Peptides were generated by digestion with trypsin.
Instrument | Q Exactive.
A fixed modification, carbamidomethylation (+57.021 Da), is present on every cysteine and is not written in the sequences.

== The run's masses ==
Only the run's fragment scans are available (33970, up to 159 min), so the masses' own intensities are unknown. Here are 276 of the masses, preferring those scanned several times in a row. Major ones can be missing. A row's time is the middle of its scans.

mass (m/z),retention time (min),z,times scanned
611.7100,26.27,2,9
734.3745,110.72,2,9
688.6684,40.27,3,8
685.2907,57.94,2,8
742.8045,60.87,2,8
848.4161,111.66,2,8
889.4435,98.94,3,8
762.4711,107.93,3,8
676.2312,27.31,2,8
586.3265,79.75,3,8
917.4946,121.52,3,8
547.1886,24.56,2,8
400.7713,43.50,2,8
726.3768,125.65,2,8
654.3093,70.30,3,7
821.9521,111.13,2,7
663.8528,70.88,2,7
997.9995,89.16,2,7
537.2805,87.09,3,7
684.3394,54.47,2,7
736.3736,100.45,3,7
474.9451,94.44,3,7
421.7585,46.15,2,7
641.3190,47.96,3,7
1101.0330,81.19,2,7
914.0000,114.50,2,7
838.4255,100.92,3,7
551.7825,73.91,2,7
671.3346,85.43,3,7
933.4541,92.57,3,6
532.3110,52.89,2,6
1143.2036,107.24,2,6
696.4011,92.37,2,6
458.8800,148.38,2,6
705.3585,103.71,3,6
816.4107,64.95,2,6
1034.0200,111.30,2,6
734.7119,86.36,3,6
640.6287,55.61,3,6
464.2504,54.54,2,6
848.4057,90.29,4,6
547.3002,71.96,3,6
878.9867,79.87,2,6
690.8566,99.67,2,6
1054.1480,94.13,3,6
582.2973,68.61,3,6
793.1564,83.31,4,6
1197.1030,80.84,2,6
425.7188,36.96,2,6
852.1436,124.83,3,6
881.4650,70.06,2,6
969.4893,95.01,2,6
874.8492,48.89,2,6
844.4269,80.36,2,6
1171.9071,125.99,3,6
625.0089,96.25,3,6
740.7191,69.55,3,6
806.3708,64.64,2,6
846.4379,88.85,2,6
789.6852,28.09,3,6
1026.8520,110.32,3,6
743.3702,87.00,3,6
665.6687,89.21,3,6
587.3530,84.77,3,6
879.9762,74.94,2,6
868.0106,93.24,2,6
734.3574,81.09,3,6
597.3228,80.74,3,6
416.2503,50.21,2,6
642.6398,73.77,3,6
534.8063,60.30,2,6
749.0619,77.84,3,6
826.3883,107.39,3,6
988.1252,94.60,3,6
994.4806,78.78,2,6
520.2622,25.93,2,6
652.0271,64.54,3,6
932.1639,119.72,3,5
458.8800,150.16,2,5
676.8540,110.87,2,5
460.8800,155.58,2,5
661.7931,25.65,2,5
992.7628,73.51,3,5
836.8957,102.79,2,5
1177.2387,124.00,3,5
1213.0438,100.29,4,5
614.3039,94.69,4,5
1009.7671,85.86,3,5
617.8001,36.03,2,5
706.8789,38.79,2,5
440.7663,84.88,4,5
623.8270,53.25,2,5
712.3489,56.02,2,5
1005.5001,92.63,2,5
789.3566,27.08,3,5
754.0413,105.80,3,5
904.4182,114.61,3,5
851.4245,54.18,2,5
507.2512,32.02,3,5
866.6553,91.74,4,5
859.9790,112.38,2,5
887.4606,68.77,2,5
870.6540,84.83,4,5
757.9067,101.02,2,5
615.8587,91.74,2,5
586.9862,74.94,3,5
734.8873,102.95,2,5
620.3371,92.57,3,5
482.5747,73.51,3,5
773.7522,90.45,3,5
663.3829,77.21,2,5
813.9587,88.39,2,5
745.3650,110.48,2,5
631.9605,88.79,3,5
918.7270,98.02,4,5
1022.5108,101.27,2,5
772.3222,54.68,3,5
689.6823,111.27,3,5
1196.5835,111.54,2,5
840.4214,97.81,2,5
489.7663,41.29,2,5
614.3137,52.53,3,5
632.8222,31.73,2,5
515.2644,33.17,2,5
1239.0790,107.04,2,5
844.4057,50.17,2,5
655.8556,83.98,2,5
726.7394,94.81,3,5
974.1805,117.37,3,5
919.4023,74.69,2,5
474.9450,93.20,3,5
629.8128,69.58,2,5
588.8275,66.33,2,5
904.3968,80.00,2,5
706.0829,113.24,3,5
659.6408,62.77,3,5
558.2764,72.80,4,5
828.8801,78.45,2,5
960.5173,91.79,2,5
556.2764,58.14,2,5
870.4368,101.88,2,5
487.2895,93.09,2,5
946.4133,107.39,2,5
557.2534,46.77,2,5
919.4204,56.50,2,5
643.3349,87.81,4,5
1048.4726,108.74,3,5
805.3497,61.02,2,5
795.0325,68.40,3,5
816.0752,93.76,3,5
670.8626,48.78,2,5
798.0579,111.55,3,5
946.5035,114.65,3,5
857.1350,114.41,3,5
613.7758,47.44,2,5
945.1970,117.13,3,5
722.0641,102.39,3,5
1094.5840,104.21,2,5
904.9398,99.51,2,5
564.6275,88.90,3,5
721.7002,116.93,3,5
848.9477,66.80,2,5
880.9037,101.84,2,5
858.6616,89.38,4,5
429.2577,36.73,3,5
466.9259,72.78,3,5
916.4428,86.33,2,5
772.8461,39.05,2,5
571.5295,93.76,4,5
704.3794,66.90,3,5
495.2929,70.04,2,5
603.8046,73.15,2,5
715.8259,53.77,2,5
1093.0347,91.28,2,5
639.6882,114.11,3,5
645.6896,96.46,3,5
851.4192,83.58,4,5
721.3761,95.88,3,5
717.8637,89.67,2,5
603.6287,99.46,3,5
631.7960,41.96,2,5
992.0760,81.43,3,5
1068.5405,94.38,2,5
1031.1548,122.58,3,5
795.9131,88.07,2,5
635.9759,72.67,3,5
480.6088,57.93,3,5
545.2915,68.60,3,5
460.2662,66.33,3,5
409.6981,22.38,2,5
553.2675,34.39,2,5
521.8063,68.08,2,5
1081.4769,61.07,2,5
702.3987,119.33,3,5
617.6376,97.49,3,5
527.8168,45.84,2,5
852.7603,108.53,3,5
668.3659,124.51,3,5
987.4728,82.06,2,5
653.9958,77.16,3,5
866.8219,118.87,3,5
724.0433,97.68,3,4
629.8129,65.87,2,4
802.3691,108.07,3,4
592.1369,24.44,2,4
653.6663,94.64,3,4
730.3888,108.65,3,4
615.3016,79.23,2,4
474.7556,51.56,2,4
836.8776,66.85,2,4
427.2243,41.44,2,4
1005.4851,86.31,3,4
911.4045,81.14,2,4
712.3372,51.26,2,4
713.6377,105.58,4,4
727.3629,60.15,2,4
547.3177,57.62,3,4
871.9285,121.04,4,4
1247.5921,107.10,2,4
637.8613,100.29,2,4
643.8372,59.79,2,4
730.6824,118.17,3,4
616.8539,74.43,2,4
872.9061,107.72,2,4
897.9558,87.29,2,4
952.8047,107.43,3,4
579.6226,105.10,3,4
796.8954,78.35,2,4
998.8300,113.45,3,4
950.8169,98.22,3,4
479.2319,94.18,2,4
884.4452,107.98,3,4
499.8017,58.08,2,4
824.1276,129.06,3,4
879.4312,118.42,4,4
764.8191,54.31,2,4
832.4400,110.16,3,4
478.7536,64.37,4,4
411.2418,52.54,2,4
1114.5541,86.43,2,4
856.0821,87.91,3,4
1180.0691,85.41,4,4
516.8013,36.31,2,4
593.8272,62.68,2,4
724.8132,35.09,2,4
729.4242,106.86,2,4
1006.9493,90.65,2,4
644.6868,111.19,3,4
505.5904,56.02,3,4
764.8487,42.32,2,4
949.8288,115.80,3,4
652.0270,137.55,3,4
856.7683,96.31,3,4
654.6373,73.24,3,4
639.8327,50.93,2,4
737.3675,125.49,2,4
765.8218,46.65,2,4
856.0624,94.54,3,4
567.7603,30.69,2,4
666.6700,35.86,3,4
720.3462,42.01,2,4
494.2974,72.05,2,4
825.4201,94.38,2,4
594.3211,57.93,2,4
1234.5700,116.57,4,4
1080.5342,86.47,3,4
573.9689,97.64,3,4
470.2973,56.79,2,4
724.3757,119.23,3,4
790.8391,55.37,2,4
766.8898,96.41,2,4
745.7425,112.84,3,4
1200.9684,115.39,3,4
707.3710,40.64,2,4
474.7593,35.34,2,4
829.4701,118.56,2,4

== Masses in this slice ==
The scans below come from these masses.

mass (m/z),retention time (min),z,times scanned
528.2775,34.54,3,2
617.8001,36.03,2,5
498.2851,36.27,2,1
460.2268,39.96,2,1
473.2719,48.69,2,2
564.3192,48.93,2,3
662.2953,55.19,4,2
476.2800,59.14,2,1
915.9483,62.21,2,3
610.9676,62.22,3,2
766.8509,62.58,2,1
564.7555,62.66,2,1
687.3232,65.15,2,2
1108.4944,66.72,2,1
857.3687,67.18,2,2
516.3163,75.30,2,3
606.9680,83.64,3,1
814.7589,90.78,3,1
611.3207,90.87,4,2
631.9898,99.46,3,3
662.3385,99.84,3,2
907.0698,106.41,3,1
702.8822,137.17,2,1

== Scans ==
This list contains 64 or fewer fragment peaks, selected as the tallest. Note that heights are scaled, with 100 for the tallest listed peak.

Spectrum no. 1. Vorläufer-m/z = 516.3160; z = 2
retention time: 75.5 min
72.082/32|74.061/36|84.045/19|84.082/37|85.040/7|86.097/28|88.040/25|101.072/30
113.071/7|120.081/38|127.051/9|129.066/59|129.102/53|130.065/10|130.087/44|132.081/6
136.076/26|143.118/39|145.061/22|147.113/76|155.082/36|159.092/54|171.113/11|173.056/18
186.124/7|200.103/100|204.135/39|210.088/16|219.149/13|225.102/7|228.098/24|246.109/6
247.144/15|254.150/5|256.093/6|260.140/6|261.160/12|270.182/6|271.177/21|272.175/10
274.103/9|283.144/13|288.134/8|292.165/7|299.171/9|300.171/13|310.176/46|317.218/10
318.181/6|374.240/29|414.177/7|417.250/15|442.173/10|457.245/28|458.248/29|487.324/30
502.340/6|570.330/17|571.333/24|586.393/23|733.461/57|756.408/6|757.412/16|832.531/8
Peaks accounted for:
147.113 → y1+ +K
204.135 → y2+ +G
317.218 → y3+ +I
374.240 → y4+ +G
487.324 → y5+ +L
586.393 → y6+ +V
733.461 → y7+ +F
832.531 → y8+ +V
129.066 → b2+ +GA
200.103 → b3+ +A
299.171 → b4+ +V
129.102 → y1-H2O+
130.087 → y1-NH3+
186.124 → y2-H2O+
101.072 → a2+
271.177 → a4+
143.118 → AV-CO internal
171.113 → AV internal
219.149 → VF-CO internal
247.144 → VF internal
270.182 → VLG internal
318.181 → AVF internal
417.250 → AVFV internal
72.082 → imm V
84.082 → imm K-NH3
86.097 → imm L/I
120.081 → imm F
Call: GAAVFVLGIGK
Assignment confidence: 0.99
Likely also present: DGTWIFYK, 2+, precursor 515.26. Ions: b2+ 173.056, b3+ 274.103, y2+ 310.176, y3+ 457.245, y4+ 570.330, y5+ 756.408

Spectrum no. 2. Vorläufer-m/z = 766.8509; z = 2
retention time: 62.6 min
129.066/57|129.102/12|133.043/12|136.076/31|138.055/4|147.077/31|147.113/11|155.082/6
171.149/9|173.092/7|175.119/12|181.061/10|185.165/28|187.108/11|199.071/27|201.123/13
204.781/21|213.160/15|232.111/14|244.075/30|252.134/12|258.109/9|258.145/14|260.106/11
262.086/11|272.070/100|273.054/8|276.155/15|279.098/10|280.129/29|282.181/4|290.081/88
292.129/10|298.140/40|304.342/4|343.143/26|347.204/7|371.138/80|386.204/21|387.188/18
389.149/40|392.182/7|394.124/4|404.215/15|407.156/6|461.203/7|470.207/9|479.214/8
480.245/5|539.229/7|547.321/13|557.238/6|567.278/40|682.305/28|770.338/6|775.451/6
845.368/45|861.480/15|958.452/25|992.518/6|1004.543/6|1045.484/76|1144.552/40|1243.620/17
Peaks accounted for:
147.113 → y1+ +K
276.155 → y2+ +E
404.215 → y3+ +Q
567.278 → y4+ +Y
682.305 → y5+ +D
845.368 → y6+ +Y
958.452 → y7+ +L
1045.484 → y8+ +S
1144.552 → y9+ +V
1243.620 → y10+ +V
290.081 → b2+ +EC
389.149 → b3+ +V
129.102 → y1-H2O+
258.145 → y2-H2O+
386.204 → y3-H2O+
387.188 → y3-NH3+
272.070 → b2-H2O+
371.138 → b3-H2O+
470.207 → b4-H2O+
557.238 → b5-H2O+
262.086 → a2+
187.108 → VS internal
201.123 → SL internal
232.111 → CV-CO internal
258.109 → QE internal
260.106 → CV internal
279.098 → YD internal
292.129 → YQ internal
392.182 → LYD internal
407.156 → DYQ internal
479.214 → SLYD internal
133.043 → imm C(cam)
136.076 → imm Y
Call: ECVVSLYDYQEK
Assignment confidence: 0.99

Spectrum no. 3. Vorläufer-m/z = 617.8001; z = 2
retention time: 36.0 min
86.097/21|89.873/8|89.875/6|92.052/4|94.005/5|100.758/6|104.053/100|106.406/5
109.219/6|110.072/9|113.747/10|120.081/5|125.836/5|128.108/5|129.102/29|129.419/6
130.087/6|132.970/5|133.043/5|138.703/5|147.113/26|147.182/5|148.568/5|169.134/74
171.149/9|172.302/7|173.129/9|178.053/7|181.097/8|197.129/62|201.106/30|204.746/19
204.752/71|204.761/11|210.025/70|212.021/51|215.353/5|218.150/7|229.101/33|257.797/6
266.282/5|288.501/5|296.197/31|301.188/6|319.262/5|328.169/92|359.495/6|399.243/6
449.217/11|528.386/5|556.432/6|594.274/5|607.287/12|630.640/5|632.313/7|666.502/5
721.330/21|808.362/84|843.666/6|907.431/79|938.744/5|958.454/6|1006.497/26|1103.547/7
Peaks accounted for:
147.113 → y1+ +K
218.150 → y2+ +A
449.217 → y4+ +CA
607.287 → y6+ +SA
721.330 → y7+ +N
808.362 → y8+ +S
907.431 → y9+ +V
1006.497 → y10+ +V
1103.547 → y11+ +P
229.101 → b2+ +MP
328.169 → b3+ +V
129.102 → y1-H2O+
130.087 → y1-NH3+
201.106 → a2+
169.134 → PV-CO internal
197.129 → PV internal
296.197 → PVV internal
104.053 → imm M
133.043 → imm C(cam)
Call: MPVVSNSACAAK
Assignment confidence: 0.99

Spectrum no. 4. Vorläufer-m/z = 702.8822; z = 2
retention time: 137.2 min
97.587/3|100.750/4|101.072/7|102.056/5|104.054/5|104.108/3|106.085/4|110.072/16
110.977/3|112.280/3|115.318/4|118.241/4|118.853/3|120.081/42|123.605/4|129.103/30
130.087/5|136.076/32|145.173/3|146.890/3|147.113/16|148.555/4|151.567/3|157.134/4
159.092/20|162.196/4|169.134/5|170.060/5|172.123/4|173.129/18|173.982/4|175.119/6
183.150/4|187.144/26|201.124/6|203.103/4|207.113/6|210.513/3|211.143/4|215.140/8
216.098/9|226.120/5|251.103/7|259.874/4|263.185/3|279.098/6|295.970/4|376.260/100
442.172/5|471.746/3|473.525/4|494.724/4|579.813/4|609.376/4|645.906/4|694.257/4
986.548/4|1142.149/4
Peaks accounted for: nothing assigned
Call: no peptide assigned

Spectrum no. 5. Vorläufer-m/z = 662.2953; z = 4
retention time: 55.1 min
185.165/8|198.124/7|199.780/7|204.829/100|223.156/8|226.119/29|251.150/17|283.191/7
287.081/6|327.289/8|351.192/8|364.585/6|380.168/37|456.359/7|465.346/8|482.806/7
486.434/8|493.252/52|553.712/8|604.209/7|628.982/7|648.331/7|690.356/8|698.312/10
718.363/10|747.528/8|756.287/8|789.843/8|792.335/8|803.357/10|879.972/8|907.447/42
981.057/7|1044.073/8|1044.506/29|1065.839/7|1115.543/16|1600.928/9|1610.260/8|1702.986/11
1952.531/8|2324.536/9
Peaks accounted for:
648.331 → y6+
907.447 → y9+ +GTT
1044.506 → y10+ +H
1115.543 → y11+ +A
803.357 → y15++
380.168 → b3+ +NQH
493.252 → b4+ +I
718.363 → b6+ +PQ
Call: NQHIPQYCGSCWAHGTTSALSDR
Assignment confidence: 0.90

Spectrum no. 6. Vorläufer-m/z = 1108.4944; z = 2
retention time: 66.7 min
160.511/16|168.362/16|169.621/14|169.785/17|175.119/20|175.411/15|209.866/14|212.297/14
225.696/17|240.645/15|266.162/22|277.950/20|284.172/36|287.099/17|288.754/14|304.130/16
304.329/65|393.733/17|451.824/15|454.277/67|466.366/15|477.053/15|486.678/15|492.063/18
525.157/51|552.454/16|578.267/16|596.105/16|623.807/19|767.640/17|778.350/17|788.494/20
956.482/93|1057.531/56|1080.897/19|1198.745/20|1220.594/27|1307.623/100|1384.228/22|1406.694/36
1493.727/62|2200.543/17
Peaks accounted for: nothing assigned
Call: none found

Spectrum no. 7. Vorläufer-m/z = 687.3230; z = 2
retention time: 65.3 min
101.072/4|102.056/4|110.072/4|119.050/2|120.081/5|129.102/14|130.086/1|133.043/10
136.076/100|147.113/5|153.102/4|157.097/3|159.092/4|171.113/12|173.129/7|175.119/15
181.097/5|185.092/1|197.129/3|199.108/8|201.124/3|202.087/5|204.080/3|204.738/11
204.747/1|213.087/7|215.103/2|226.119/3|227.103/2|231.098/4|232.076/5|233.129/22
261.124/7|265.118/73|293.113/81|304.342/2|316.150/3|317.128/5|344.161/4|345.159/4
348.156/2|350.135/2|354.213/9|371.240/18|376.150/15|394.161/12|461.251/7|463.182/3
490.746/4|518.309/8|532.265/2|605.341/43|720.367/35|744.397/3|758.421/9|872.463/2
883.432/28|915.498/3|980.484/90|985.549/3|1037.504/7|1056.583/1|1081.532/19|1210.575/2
Peaks accounted for:
175.119 → y1+ +R
371.240 → y3+ +PV
518.309 → y4+ +F
605.341 → y5+ +S
720.367 → y6+ +D
883.432 → y7+ +Y
980.484 → y8+ +P
490.746 → y8++
1081.532 → y9+ +T
1210.575 → y10+ +E
293.113 → b2+ +YE
394.161 → b3+ +T
354.213 → y3-NH3+
532.265 → y9-H2O++
376.150 → b3-H2O+
265.118 → a2+
171.113 → TP-CO internal
181.097 → TP-H2O internal
197.129 → PV internal
199.108 → TP internal
213.087 → ET-H2O internal
231.098 → ET internal
233.129 → PY-CO internal
261.124 → PY internal
350.135 → DSF internal
463.182 → PYDS internal
102.056 → imm E
120.081 → imm F
136.076 → imm Y
Call: YETPYDSFPVR
Assignment confidence: 0.99

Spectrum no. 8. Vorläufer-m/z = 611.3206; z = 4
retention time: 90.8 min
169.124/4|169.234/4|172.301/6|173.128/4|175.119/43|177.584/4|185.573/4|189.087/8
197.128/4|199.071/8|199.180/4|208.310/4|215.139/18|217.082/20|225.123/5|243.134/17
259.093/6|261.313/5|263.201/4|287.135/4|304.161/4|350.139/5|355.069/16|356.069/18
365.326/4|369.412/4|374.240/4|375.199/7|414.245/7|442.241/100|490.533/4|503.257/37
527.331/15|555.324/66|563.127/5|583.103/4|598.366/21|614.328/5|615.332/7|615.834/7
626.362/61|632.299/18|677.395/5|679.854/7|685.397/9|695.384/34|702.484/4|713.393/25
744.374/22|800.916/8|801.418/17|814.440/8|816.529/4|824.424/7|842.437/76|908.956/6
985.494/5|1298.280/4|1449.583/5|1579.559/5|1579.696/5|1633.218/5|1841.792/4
Peaks accounted for:
175.119 → y1+ +R
304.161 → y2+ +E
375.199 → y3+ +A
503.257 → y4+ +Q
632.299 → y5+ +E
615.332 → y10++
679.854 → y11++ +E
744.374 → y12++ +E
800.916 → y13++ +L
908.956 → y15++ +SE
442.241 → b4+
555.324 → b5+ +I
626.362 → b6+ +A
713.393 → b7+ +S
842.437 → b8+ +E
287.135 → y2-NH3+
695.384 → b7-H2O+
824.424 → b8-H2O+
414.245 → a4+
527.331 → a5+
598.366 → a6+
685.397 → a7+
814.440 → a8+
189.087 → SE-CO internal
199.071 → SE-H2O internal
215.139 → EI-CO internal
217.082 → SE internal
225.123 → EI-H2O internal
243.134 → EI internal
259.093 → EE internal
615.834 → y10++ M+1
Call: RVGEIASELEELRSQLEQAER
Assignment confidence: 0.99

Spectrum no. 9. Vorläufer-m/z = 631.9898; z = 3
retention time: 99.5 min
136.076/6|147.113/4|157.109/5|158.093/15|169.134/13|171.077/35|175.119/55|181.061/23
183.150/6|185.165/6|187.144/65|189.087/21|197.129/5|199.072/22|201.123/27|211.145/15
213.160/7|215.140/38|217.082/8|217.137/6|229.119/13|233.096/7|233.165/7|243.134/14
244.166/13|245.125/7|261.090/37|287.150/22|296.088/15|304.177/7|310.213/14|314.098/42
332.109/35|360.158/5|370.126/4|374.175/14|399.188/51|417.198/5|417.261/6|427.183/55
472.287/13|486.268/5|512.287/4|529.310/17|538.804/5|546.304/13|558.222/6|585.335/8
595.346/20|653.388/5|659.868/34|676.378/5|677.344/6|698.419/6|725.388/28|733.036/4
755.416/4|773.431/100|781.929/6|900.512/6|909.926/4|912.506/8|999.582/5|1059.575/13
Peaks accounted for:
175.119 → y1+ +R
472.287 → y4+ +PIS
529.310 → y5+ +G
676.378 → y6+ +F
773.431 → y7+ +P
538.804 → y9++ +FR
595.346 → y10++ +L
659.868 → y11++ +E
725.388 → y12++ +M
781.929 → y13++ +L
217.082 → b2+ +ES
332.109 → b3+ +D
157.109 → y1-H2O+
158.093 → y1-NH3+
245.125 → y2-NH3+
512.287 → y5-NH3+
755.416 → y7-H2O+
912.506 → y8-NH3+
1059.575 → y9-NH3+
199.072 → b2-H2O+
314.098 → b3-H2O+
427.183 → b4-H2O+
558.222 → b5-H2O+
189.087 → a2+
183.150 → PI-CO internal
201.123 → IS internal
211.145 → PI internal
215.140 → EL-CO internal
229.119 → DL internal
233.096 → ME-CO internal
243.134 → EL internal
261.090 → ME internal
304.177 → FR internal
360.158 → DLM internal
374.175 → LME internal
417.261 → LFR internal
546.304 → ELFR internal
Call: ESDLMELFRPFGPISR
Assignment confidence: 0.99

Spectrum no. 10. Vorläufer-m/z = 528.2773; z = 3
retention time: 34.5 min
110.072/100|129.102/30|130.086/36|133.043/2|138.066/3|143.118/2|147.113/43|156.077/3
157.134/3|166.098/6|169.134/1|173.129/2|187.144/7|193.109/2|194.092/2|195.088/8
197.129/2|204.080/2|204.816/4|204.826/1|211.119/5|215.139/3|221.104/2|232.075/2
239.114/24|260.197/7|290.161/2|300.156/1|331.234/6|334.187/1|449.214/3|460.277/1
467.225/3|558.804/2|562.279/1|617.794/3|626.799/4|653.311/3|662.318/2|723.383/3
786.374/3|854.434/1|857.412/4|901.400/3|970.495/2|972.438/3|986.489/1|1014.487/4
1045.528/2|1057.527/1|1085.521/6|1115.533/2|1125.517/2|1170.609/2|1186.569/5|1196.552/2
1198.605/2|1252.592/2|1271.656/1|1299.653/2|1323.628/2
Peaks accounted for:
147.113 → y1+ +K
260.197 → y2+ +I
331.234 → y3+ +A
460.277 → y4+ +E
558.804 → y11++
723.383 → y14++ +TID
239.114 → b2+ +HT
467.225 → b4+ +ID
562.279 → b11++
1252.592 → b12+ +E
626.799 → b12++
1323.628 → b13+ +A
662.318 → b13++
129.102 → y1-H2O+
130.086 → y1-NH3+
221.104 → b2-H2O+
334.187 → b3-H2O+
449.214 → b4-H2O+
617.794 → b12-H2O++
653.311 → b13-H2O++
211.119 → a2+
187.144 → TI-CO internal
197.129 → TI-H2O internal
215.139 → TI internal
300.156 → VEA internal
110.072 → imm H
Call: HTIDGGTRGEVEAIK
Assignment confidence: 0.99

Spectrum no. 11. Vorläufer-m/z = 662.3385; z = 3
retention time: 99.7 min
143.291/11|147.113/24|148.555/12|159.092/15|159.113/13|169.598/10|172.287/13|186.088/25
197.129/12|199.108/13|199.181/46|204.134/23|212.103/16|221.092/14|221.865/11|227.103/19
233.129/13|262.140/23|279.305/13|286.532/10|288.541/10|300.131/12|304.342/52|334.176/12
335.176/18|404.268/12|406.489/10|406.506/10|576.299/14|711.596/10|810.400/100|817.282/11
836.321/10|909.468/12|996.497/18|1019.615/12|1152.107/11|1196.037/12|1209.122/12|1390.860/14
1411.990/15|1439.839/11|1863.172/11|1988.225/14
Peaks accounted for:
147.113 → y1+ +K
262.140 → y2+ +D
576.299 → y5+ +SNI
810.400 → y7+ +FS
909.468 → y8+ +V
996.497 → y9+ +S
186.088 → b2+ +AN
300.131 → b3+ +N
334.176 → IYG internal
Call: ANNTIYGLAASVFSSNIDK
Assignment confidence: 0.90

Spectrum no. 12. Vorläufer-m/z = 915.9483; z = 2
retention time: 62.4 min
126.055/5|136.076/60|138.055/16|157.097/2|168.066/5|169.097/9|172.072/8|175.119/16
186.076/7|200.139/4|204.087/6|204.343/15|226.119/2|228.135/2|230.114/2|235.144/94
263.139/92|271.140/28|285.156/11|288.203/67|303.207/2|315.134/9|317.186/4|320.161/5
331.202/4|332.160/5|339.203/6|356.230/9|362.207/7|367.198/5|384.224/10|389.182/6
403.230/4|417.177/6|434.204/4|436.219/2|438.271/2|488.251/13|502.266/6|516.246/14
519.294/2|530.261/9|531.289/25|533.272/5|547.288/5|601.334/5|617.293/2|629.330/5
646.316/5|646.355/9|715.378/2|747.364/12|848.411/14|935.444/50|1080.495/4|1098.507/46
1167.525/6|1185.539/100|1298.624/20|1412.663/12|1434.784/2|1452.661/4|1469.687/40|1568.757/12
Peaks accounted for:
175.119 → y1+ +R
288.203 → y2+ +L
403.230 → y3+ +D
531.289 → y4+ +Q
646.316 → y5+ +D
747.364 → y6+ +T
848.411 → y7+ +T
935.444 → y8+ +S
1098.507 → y9+ +Y
1185.539 → y10+ +S
1298.624 → y11+ +L
1412.663 → y12+ +N
1469.687 → y13+ +G
1568.757 → y14+ +V
263.139 → b2+ +VY
362.207 → b3+ +V
533.272 → b5+ +GN
646.355 → b6+ +L
1080.495 → y9-H2O+
1167.525 → y10-H2O+
1452.661 → y13-NH3+
516.246 → b5-NH3+
629.330 → b6-NH3+
715.378 → b7-H2O+
235.144 → a2+
157.097 → VG internal
172.072 → GN internal
200.139 → NL-CO internal
228.135 → NL internal
271.140 → VGN internal
285.156 → GNL internal
320.161 → YVG internal
384.224 → VGNL internal
434.204 → YVGN internal
136.076 → imm Y
Call: VYVGNLSYSTTDQDLR
Assignment confidence: 0.99

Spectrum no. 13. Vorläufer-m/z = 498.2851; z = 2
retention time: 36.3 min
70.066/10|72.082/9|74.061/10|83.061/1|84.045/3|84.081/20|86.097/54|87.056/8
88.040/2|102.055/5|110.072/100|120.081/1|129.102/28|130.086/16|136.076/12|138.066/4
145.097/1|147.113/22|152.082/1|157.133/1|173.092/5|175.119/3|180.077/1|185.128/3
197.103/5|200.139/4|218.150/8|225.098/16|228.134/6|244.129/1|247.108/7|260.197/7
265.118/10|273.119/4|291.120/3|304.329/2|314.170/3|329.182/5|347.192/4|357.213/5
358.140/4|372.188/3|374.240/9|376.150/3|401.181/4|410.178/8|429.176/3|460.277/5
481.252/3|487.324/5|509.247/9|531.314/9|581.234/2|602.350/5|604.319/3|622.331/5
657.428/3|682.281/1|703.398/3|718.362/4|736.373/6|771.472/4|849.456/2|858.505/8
Peaks accounted for:
147.113 → y1+ +K
260.197 → y2+ +L
374.240 → y3+ +N
487.324 → y4+ +L
657.428 → y6+ +AV
771.472 → y7+ +N
858.505 → y8+ +S
225.098 → b2+ +HS
410.178 → b4+ +NA
509.247 → b5+ +V
622.331 → b6+ +L
736.373 → b7+ +N
849.456 → b8+ +L
129.102 → y1-H2O+
130.086 → y1-NH3+
357.213 → y3-NH3+
604.319 → b6-H2O+
718.362 → b7-H2O+
197.103 → a2+
481.252 → a5+
200.139 → LN-CO internal
228.134 → LN internal
273.119 → SNA internal
372.188 → SNAV internal
72.082 → imm V
84.081 → imm K-NH3
86.097 → imm L/I
87.056 → imm N
110.072 → imm H
Call: HSNAVLNLK
Assignment confidence: 0.99

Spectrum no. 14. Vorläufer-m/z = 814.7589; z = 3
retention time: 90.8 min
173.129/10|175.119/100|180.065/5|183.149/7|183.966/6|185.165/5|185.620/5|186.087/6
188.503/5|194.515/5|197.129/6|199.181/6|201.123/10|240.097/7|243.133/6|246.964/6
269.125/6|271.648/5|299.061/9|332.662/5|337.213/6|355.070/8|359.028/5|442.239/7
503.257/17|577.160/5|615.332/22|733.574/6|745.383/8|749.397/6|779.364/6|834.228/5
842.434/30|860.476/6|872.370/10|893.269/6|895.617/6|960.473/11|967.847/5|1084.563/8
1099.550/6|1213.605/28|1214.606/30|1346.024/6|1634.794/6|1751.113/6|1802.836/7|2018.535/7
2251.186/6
Same neutral mass as scan 8, in a different charge state and at about the same time. Shared peaks include scan 8's b4+, b8+, y1+, y4+ and y10++.
Peaks accounted for:
175.119 → y1+ +R
503.257 → y4+ +QAE
745.383 → y6+ +LE
960.473 → y8+ +SQ
615.332 → y10++ +LR
442.239 → b4+
842.434 → b8+
1084.563 → b10+ +LE
1213.605 → b11+ +E
1099.550 → y9-NH3+
243.133 → EI internal
1214.606 → b11+ M+1
Call: RVGEIASELEELRSQLEQAER
Assignment confidence: 0.90

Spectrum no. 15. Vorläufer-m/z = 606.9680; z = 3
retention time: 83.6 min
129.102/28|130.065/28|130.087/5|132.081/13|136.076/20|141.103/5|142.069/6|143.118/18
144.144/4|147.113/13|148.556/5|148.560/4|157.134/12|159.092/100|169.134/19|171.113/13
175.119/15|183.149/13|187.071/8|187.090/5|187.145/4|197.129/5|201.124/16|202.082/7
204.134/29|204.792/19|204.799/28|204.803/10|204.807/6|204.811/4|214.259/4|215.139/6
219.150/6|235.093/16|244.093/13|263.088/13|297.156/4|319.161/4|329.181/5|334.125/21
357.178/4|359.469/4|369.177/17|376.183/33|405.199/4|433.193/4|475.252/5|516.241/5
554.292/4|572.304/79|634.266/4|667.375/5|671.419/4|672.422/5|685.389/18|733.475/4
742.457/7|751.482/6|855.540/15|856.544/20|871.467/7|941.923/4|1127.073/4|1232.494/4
Peaks accounted for:
147.113 → y1+ +K
204.134 → y2+ +G
319.161 → y3+ +D
376.183 → y4+ +G
475.252 → y5+ +V
572.304 → y6+ +P
685.389 → y7+ +L
871.467 → y8+ +W
263.088 → b2+ +MM
334.125 → b3+ +A
433.193 → b4+ +V
634.266 → b6+ +NS
129.102 → y1-H2O+
130.087 → y1-NH3+
554.292 → y6-H2O+
667.375 → y7-H2O+
235.093 → a2+
405.199 → a4+
143.118 → AV-CO internal
169.134 → PV-CO internal
171.113 → AV internal
197.129 → PV internal
202.082 → NS internal
369.177 → PVGD internal
159.092 → imm W
Call: MMAVNSSNLWLPVGDGK
Assignment confidence: 0.99
Likely also present: DAGIIAGLNVLR, 2+, precursor 606.36. Ions: y1+ 175.119, b2+ 187.071, b3+ 244.093, b4+ 357.178, y6+ 671.419, y7+ 742.457, y8+ 855.540

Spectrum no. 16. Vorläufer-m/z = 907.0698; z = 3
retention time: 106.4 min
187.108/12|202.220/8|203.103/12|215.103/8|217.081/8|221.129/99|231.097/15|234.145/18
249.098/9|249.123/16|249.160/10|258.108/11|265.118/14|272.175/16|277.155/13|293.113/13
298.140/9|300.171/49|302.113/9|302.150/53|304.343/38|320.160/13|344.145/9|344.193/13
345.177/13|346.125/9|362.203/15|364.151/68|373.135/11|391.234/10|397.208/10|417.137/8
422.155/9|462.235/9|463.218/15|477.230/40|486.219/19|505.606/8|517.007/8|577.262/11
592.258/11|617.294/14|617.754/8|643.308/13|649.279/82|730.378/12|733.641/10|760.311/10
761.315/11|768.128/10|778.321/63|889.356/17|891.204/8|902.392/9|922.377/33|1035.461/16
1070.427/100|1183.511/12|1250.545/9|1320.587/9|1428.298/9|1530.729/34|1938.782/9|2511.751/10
Peaks accounted for:
234.145 → y2+ +SK
362.203 → y3+ +Q
477.230 → y4+ +D
592.258 → y5+ +D
649.279 → y6+ +G
778.321 → y7+ +E
1070.427 → y9+ +YE
1183.511 → y10+ +L
320.160 → b3+ +ATF
344.193 → y3-H2O+
345.177 → y3-NH3+
760.311 → y7-H2O+
889.356 → y8-H2O+
302.150 → b3-H2O+
617.294 → b6-H2O+
730.378 → b7-H2O+
346.125 → TED internal
422.155 → YEE internal
463.218 → FVSE internal
Call: ATFVSELEQTEDWLYEEGDDQSK
Assignment confidence: 0.90

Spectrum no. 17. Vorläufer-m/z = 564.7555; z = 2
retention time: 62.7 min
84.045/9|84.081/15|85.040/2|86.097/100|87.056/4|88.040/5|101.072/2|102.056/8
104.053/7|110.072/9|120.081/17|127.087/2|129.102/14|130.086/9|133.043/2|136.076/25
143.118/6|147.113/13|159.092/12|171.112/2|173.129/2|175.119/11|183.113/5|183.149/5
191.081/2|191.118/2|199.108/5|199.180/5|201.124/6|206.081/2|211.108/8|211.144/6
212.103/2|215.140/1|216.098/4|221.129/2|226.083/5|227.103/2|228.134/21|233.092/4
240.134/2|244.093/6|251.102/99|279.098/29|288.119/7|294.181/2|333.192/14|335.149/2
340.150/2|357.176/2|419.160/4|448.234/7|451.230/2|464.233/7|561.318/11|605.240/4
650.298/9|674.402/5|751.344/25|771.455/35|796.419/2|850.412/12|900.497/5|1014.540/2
Peaks accounted for:
147.113 → y1+ +K
333.192 → y2+ +W
464.233 → y3+ +M
650.298 → y5+ +GE
751.344 → y6+ +T
850.412 → y7+ +V
279.098 → b2+ +DY
129.102 → y1-H2O+
130.086 → y1-NH3+
88.040 → a1+
251.102 → a2+
173.129 → VT-CO internal
183.113 → VT-H2O internal
201.124 → VT internal
288.119 → TGE internal
419.160 → TGEM internal
84.045 → imm E-H2O
84.081 → imm K-NH3
102.056 → imm E
104.053 → imm M
136.076 → imm Y
159.092 → imm W
Call: DYVTGEMWK
Assignment confidence: 0.99
Likely also present: INEPILLCR, 2+, precursor 564.32. Ions: y1+ 175.119, b2+ 228.134, y2+ 335.149, b3+ 357.176, y3+ 448.234, y4+ 561.318, y5+ 674.402, y6+ 771.455, y7+ 900.497, y8+ 1014.540

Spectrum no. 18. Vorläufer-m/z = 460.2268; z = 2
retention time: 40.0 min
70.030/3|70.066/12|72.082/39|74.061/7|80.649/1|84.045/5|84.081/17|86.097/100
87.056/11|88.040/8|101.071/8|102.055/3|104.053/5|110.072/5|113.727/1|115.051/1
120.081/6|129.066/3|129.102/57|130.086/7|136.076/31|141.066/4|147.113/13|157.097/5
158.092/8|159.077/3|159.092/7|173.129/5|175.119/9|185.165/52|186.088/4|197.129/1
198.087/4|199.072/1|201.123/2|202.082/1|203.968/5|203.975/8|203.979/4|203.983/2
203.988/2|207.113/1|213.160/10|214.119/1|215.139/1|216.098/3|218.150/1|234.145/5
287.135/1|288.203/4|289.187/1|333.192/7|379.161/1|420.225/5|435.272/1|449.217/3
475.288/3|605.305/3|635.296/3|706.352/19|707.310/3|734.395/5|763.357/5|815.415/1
Peaks accounted for:
147.113 → y1+ +K
218.150 → y2+ +A
289.187 → y3+ +A
449.217 → y4+ +C
635.296 → y5+ +W
763.357 → y7+ +GA
157.097 → b2+ +GV
214.119 → b3+ +G
130.086 → y1-NH3+
201.123 → y2-NH3+
129.102 → a2+
72.082 → imm V
84.081 → imm K-NH3
159.092 → imm W
Call: GVGAWCAAK
Assignment confidence: 0.99

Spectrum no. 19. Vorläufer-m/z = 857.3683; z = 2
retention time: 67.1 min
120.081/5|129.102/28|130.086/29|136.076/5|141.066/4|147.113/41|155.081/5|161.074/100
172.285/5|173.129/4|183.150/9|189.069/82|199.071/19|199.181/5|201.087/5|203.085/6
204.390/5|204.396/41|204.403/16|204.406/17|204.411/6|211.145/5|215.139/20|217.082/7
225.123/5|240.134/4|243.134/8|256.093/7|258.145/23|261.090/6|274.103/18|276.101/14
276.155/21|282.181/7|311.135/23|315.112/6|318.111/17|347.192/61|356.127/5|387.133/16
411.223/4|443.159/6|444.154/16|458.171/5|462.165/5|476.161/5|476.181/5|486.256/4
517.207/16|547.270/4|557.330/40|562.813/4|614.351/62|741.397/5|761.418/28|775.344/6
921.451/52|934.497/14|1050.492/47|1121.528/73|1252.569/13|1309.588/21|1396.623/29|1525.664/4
Peaks accounted for:
147.113 → y1+ +K
276.155 → y2+ +E
347.192 → y3+ +A
557.330 → y5+ +PI
614.351 → y6+ +G
761.418 → y7+ +F
921.451 → y8+ +C
1050.492 → y9+ +E
1121.528 → y10+ +A
1252.569 → y11+ +M
1309.588 → y12+ +G
1396.623 → y13+ +S
1525.664 → y14+ +E
189.069 → b2+ +GM
318.111 → b3+ +E
462.165 → b5+ +SG
129.102 → y1-H2O+
130.086 → y1-NH3+
258.145 → y2-H2O+
387.133 → b4-H2O+
444.154 → b5-H2O+
161.074 → a2+
155.081 → GP internal
183.150 → PI-CO internal
199.071 → ES-H2O internal
201.087 → AE internal
203.085 → MA internal
211.145 → PI internal
217.082 → ES internal
256.093 → ESG-H2O internal
261.090 → ME internal
274.103 → ESG internal
276.101 → SGM internal
282.181 → PIA internal
411.223 → PIAE internal
120.081 → imm F
Call: GMESGMAECFGPIAEK
Assignment confidence: 0.99

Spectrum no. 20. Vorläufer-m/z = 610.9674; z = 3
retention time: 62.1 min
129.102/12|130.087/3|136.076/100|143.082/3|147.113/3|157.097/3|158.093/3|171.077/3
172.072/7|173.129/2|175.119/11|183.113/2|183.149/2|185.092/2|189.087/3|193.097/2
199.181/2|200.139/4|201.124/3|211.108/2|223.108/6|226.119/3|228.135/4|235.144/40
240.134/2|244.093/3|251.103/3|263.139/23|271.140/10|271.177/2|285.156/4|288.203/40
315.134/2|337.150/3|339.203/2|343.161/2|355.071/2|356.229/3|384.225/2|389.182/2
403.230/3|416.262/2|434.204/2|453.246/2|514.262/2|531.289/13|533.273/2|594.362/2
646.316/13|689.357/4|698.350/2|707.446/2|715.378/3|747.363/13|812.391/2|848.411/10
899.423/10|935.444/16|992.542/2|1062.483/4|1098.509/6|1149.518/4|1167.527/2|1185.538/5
Same neutral mass as scan 12, at another charge and at about the same time. Shared peaks include scan 12's y3+, y4+, y5+, y6+, y7+, y8+, y9+ and y10+.
Peaks accounted for:
175.119 → y1+ +R
288.203 → y2+ +L
403.230 → y3+ +D
531.289 → y4+ +Q
646.316 → y5+ +D
747.363 → y6+ +T
848.411 → y7+ +T
935.444 → y8+ +S
1098.509 → y9+ +Y
1185.538 → y10+ +S
263.139 → b2+ +VY
533.273 → b5+ +VGN
158.093 → y1-NH3+
271.177 → y2-NH3+
514.262 → y4-NH3+
1167.527 → y10-H2O+
715.378 → b7-H2O+
235.144 → a2+
129.102 → VG-CO internal
157.097 → VG internal
171.077 → ST-H2O internal
172.072 → GN internal
173.129 → LS-CO internal
183.113 → LS-H2O internal
189.087 → ST internal
200.139 → NL-CO internal
201.124 → LS internal
223.108 → SY-CO internal
228.135 → NL internal
244.093 → DQ internal
251.103 → SY internal
271.140 → VGN internal
285.156 → GNL internal
384.225 → VGNL internal
434.204 → YVGN internal
136.076 → imm Y
Call: VYVGNLSYSTTDQDLR
Assignment confidence: 0.99

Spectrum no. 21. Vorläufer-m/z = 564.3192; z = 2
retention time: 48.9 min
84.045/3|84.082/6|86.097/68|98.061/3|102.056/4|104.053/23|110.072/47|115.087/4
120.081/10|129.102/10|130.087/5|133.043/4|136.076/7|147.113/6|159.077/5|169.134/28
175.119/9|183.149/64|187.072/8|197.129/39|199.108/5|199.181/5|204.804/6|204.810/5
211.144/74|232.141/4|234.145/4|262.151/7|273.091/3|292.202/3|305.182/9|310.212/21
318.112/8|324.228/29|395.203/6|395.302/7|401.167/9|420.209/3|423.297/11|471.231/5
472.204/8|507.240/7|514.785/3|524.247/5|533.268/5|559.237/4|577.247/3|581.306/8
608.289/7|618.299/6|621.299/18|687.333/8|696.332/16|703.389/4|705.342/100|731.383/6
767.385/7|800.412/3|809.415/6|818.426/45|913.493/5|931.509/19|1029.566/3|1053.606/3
Peaks accounted for:
147.113 → y1+ +K
234.145 → y2+ +S
305.182 → y3+ +A
420.209 → y4+ +D
507.240 → y5+ +S
608.289 → y6+ +T
705.342 → y7+ +P
818.426 → y8+ +L
931.509 → y9+ +I
514.785 → y10++ +P
197.129 → b2+ +VP
310.212 → b3+ +I
423.297 → b4+ +L
129.102 → y1-H2O+
130.087 → y1-NH3+
687.333 → y7-H2O+
800.412 → y8-H2O+
913.493 → y9-H2O+
292.202 → b3-H2O+
169.134 → a2+
395.302 → a4+
159.077 → AS internal
183.149 → PI-CO internal
187.072 → DA internal
199.108 → PT internal
211.144 → PI internal
324.228 → PIL internal
401.167 → PTSD internal
472.204 → PTSDA internal
559.237 → PTSDAS internal
84.082 → imm K-NH3
86.097 → imm L/I
Call: VPILPTSDASK
Assignment confidence: 0.99

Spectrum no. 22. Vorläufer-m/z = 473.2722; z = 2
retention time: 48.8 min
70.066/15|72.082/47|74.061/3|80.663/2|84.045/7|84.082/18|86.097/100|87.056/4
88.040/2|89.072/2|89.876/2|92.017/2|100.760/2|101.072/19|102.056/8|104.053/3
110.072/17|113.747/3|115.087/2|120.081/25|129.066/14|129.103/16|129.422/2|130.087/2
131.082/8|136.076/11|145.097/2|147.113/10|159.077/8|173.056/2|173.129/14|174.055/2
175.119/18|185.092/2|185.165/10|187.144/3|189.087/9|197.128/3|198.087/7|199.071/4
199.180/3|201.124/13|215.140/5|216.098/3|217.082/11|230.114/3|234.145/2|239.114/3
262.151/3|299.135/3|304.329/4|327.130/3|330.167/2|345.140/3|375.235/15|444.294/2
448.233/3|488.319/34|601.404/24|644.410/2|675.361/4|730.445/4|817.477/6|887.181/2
Peaks accounted for:
175.119 → y1+ +R
262.151 → y2+ +S
375.235 → y3+ +L
488.319 → y4+ +I
601.404 → y5+ +I
730.445 → y6+ +E
817.477 → y7+ +S
129.066 → b2+ +GA
216.098 → b3+ +S
345.140 → b4+ +E
198.087 → b3-H2O+
327.130 → b4-H2O+
101.072 → a2+
131.082 → AS-CO internal
159.077 → AS internal
173.129 → LS-CO internal
189.087 → SE-CO internal
199.071 → SE-H2O internal
201.124 → LS internal
217.082 → SE internal
330.167 → SEI internal
84.045 → imm E-H2O
86.097 → imm L/I
102.056 → imm E
Call: GASEIILSR
Assignment confidence: 0.99

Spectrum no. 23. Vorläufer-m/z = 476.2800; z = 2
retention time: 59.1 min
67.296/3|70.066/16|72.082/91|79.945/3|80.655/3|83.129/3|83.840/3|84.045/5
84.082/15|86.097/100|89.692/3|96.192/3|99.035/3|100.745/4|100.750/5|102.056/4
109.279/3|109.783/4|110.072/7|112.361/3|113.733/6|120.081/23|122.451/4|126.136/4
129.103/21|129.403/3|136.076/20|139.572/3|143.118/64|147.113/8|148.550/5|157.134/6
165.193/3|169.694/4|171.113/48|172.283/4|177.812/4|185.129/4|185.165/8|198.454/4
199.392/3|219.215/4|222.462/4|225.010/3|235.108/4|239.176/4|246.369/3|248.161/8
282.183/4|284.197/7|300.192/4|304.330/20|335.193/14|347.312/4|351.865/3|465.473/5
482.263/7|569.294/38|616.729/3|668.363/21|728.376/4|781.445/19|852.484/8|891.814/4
Peaks accounted for:
147.113 → y1+ +K
248.161 → y2+ +T
335.193 → y3+ +S
482.263 → y4+ +F
569.294 → y5+ +S
668.363 → y6+ +V
781.445 → y7+ +L
852.484 → y8+ +A
171.113 → b2+ +VA
284.197 → b3+ +L
129.103 → y1-H2O+
143.118 → a2+
157.134 → AL-CO internal
185.129 → AL internal
235.108 → SF internal
282.183 → LVS-H2O internal
300.192 → LVS internal
72.082 → imm V
84.082 → imm K-NH3
86.097 → imm L/I
120.081 → imm F
Call: VALVSFSTK
Assignment confidence: 0.75

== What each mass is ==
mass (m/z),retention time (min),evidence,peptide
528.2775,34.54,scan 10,HTIDGGTRGEVEAIK
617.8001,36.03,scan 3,MPVVSNSACAAK
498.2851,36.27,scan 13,HSNAVLNLK
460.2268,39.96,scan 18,GVGAWCAAK
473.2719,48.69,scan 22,GASEIILSR
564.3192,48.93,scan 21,VPILPTSDASK
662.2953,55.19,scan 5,NQHIPQYCGSCWAHGTTSALSDR
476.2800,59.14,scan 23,VALVSFSTK (uncertain)
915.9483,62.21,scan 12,VYVGNLSYSTTDQDLR
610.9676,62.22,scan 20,VYVGNLSYSTTDQDLR
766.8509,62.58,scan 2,ECVVSLYDYQEK
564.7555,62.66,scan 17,DYVTGEMWK
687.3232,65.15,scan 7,YETPYDSFPVR
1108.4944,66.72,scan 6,not assigned
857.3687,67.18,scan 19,GMESGMAECFGPIAEK
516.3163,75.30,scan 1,GAAVFVLGIGK
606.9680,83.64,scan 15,MMAVNSSNLWLPVGDGK
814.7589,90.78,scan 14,RVGEIASELEELRSQLEQAER
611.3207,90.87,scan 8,RVGEIASELEELRSQLEQAER
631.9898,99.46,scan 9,ESDLMELFRPFGPISR
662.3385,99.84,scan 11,ANNTIYGLAASVFSSNIDK
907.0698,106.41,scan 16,ATFVSELEQTEDWLYEEGDDQSK
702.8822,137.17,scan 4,not assigned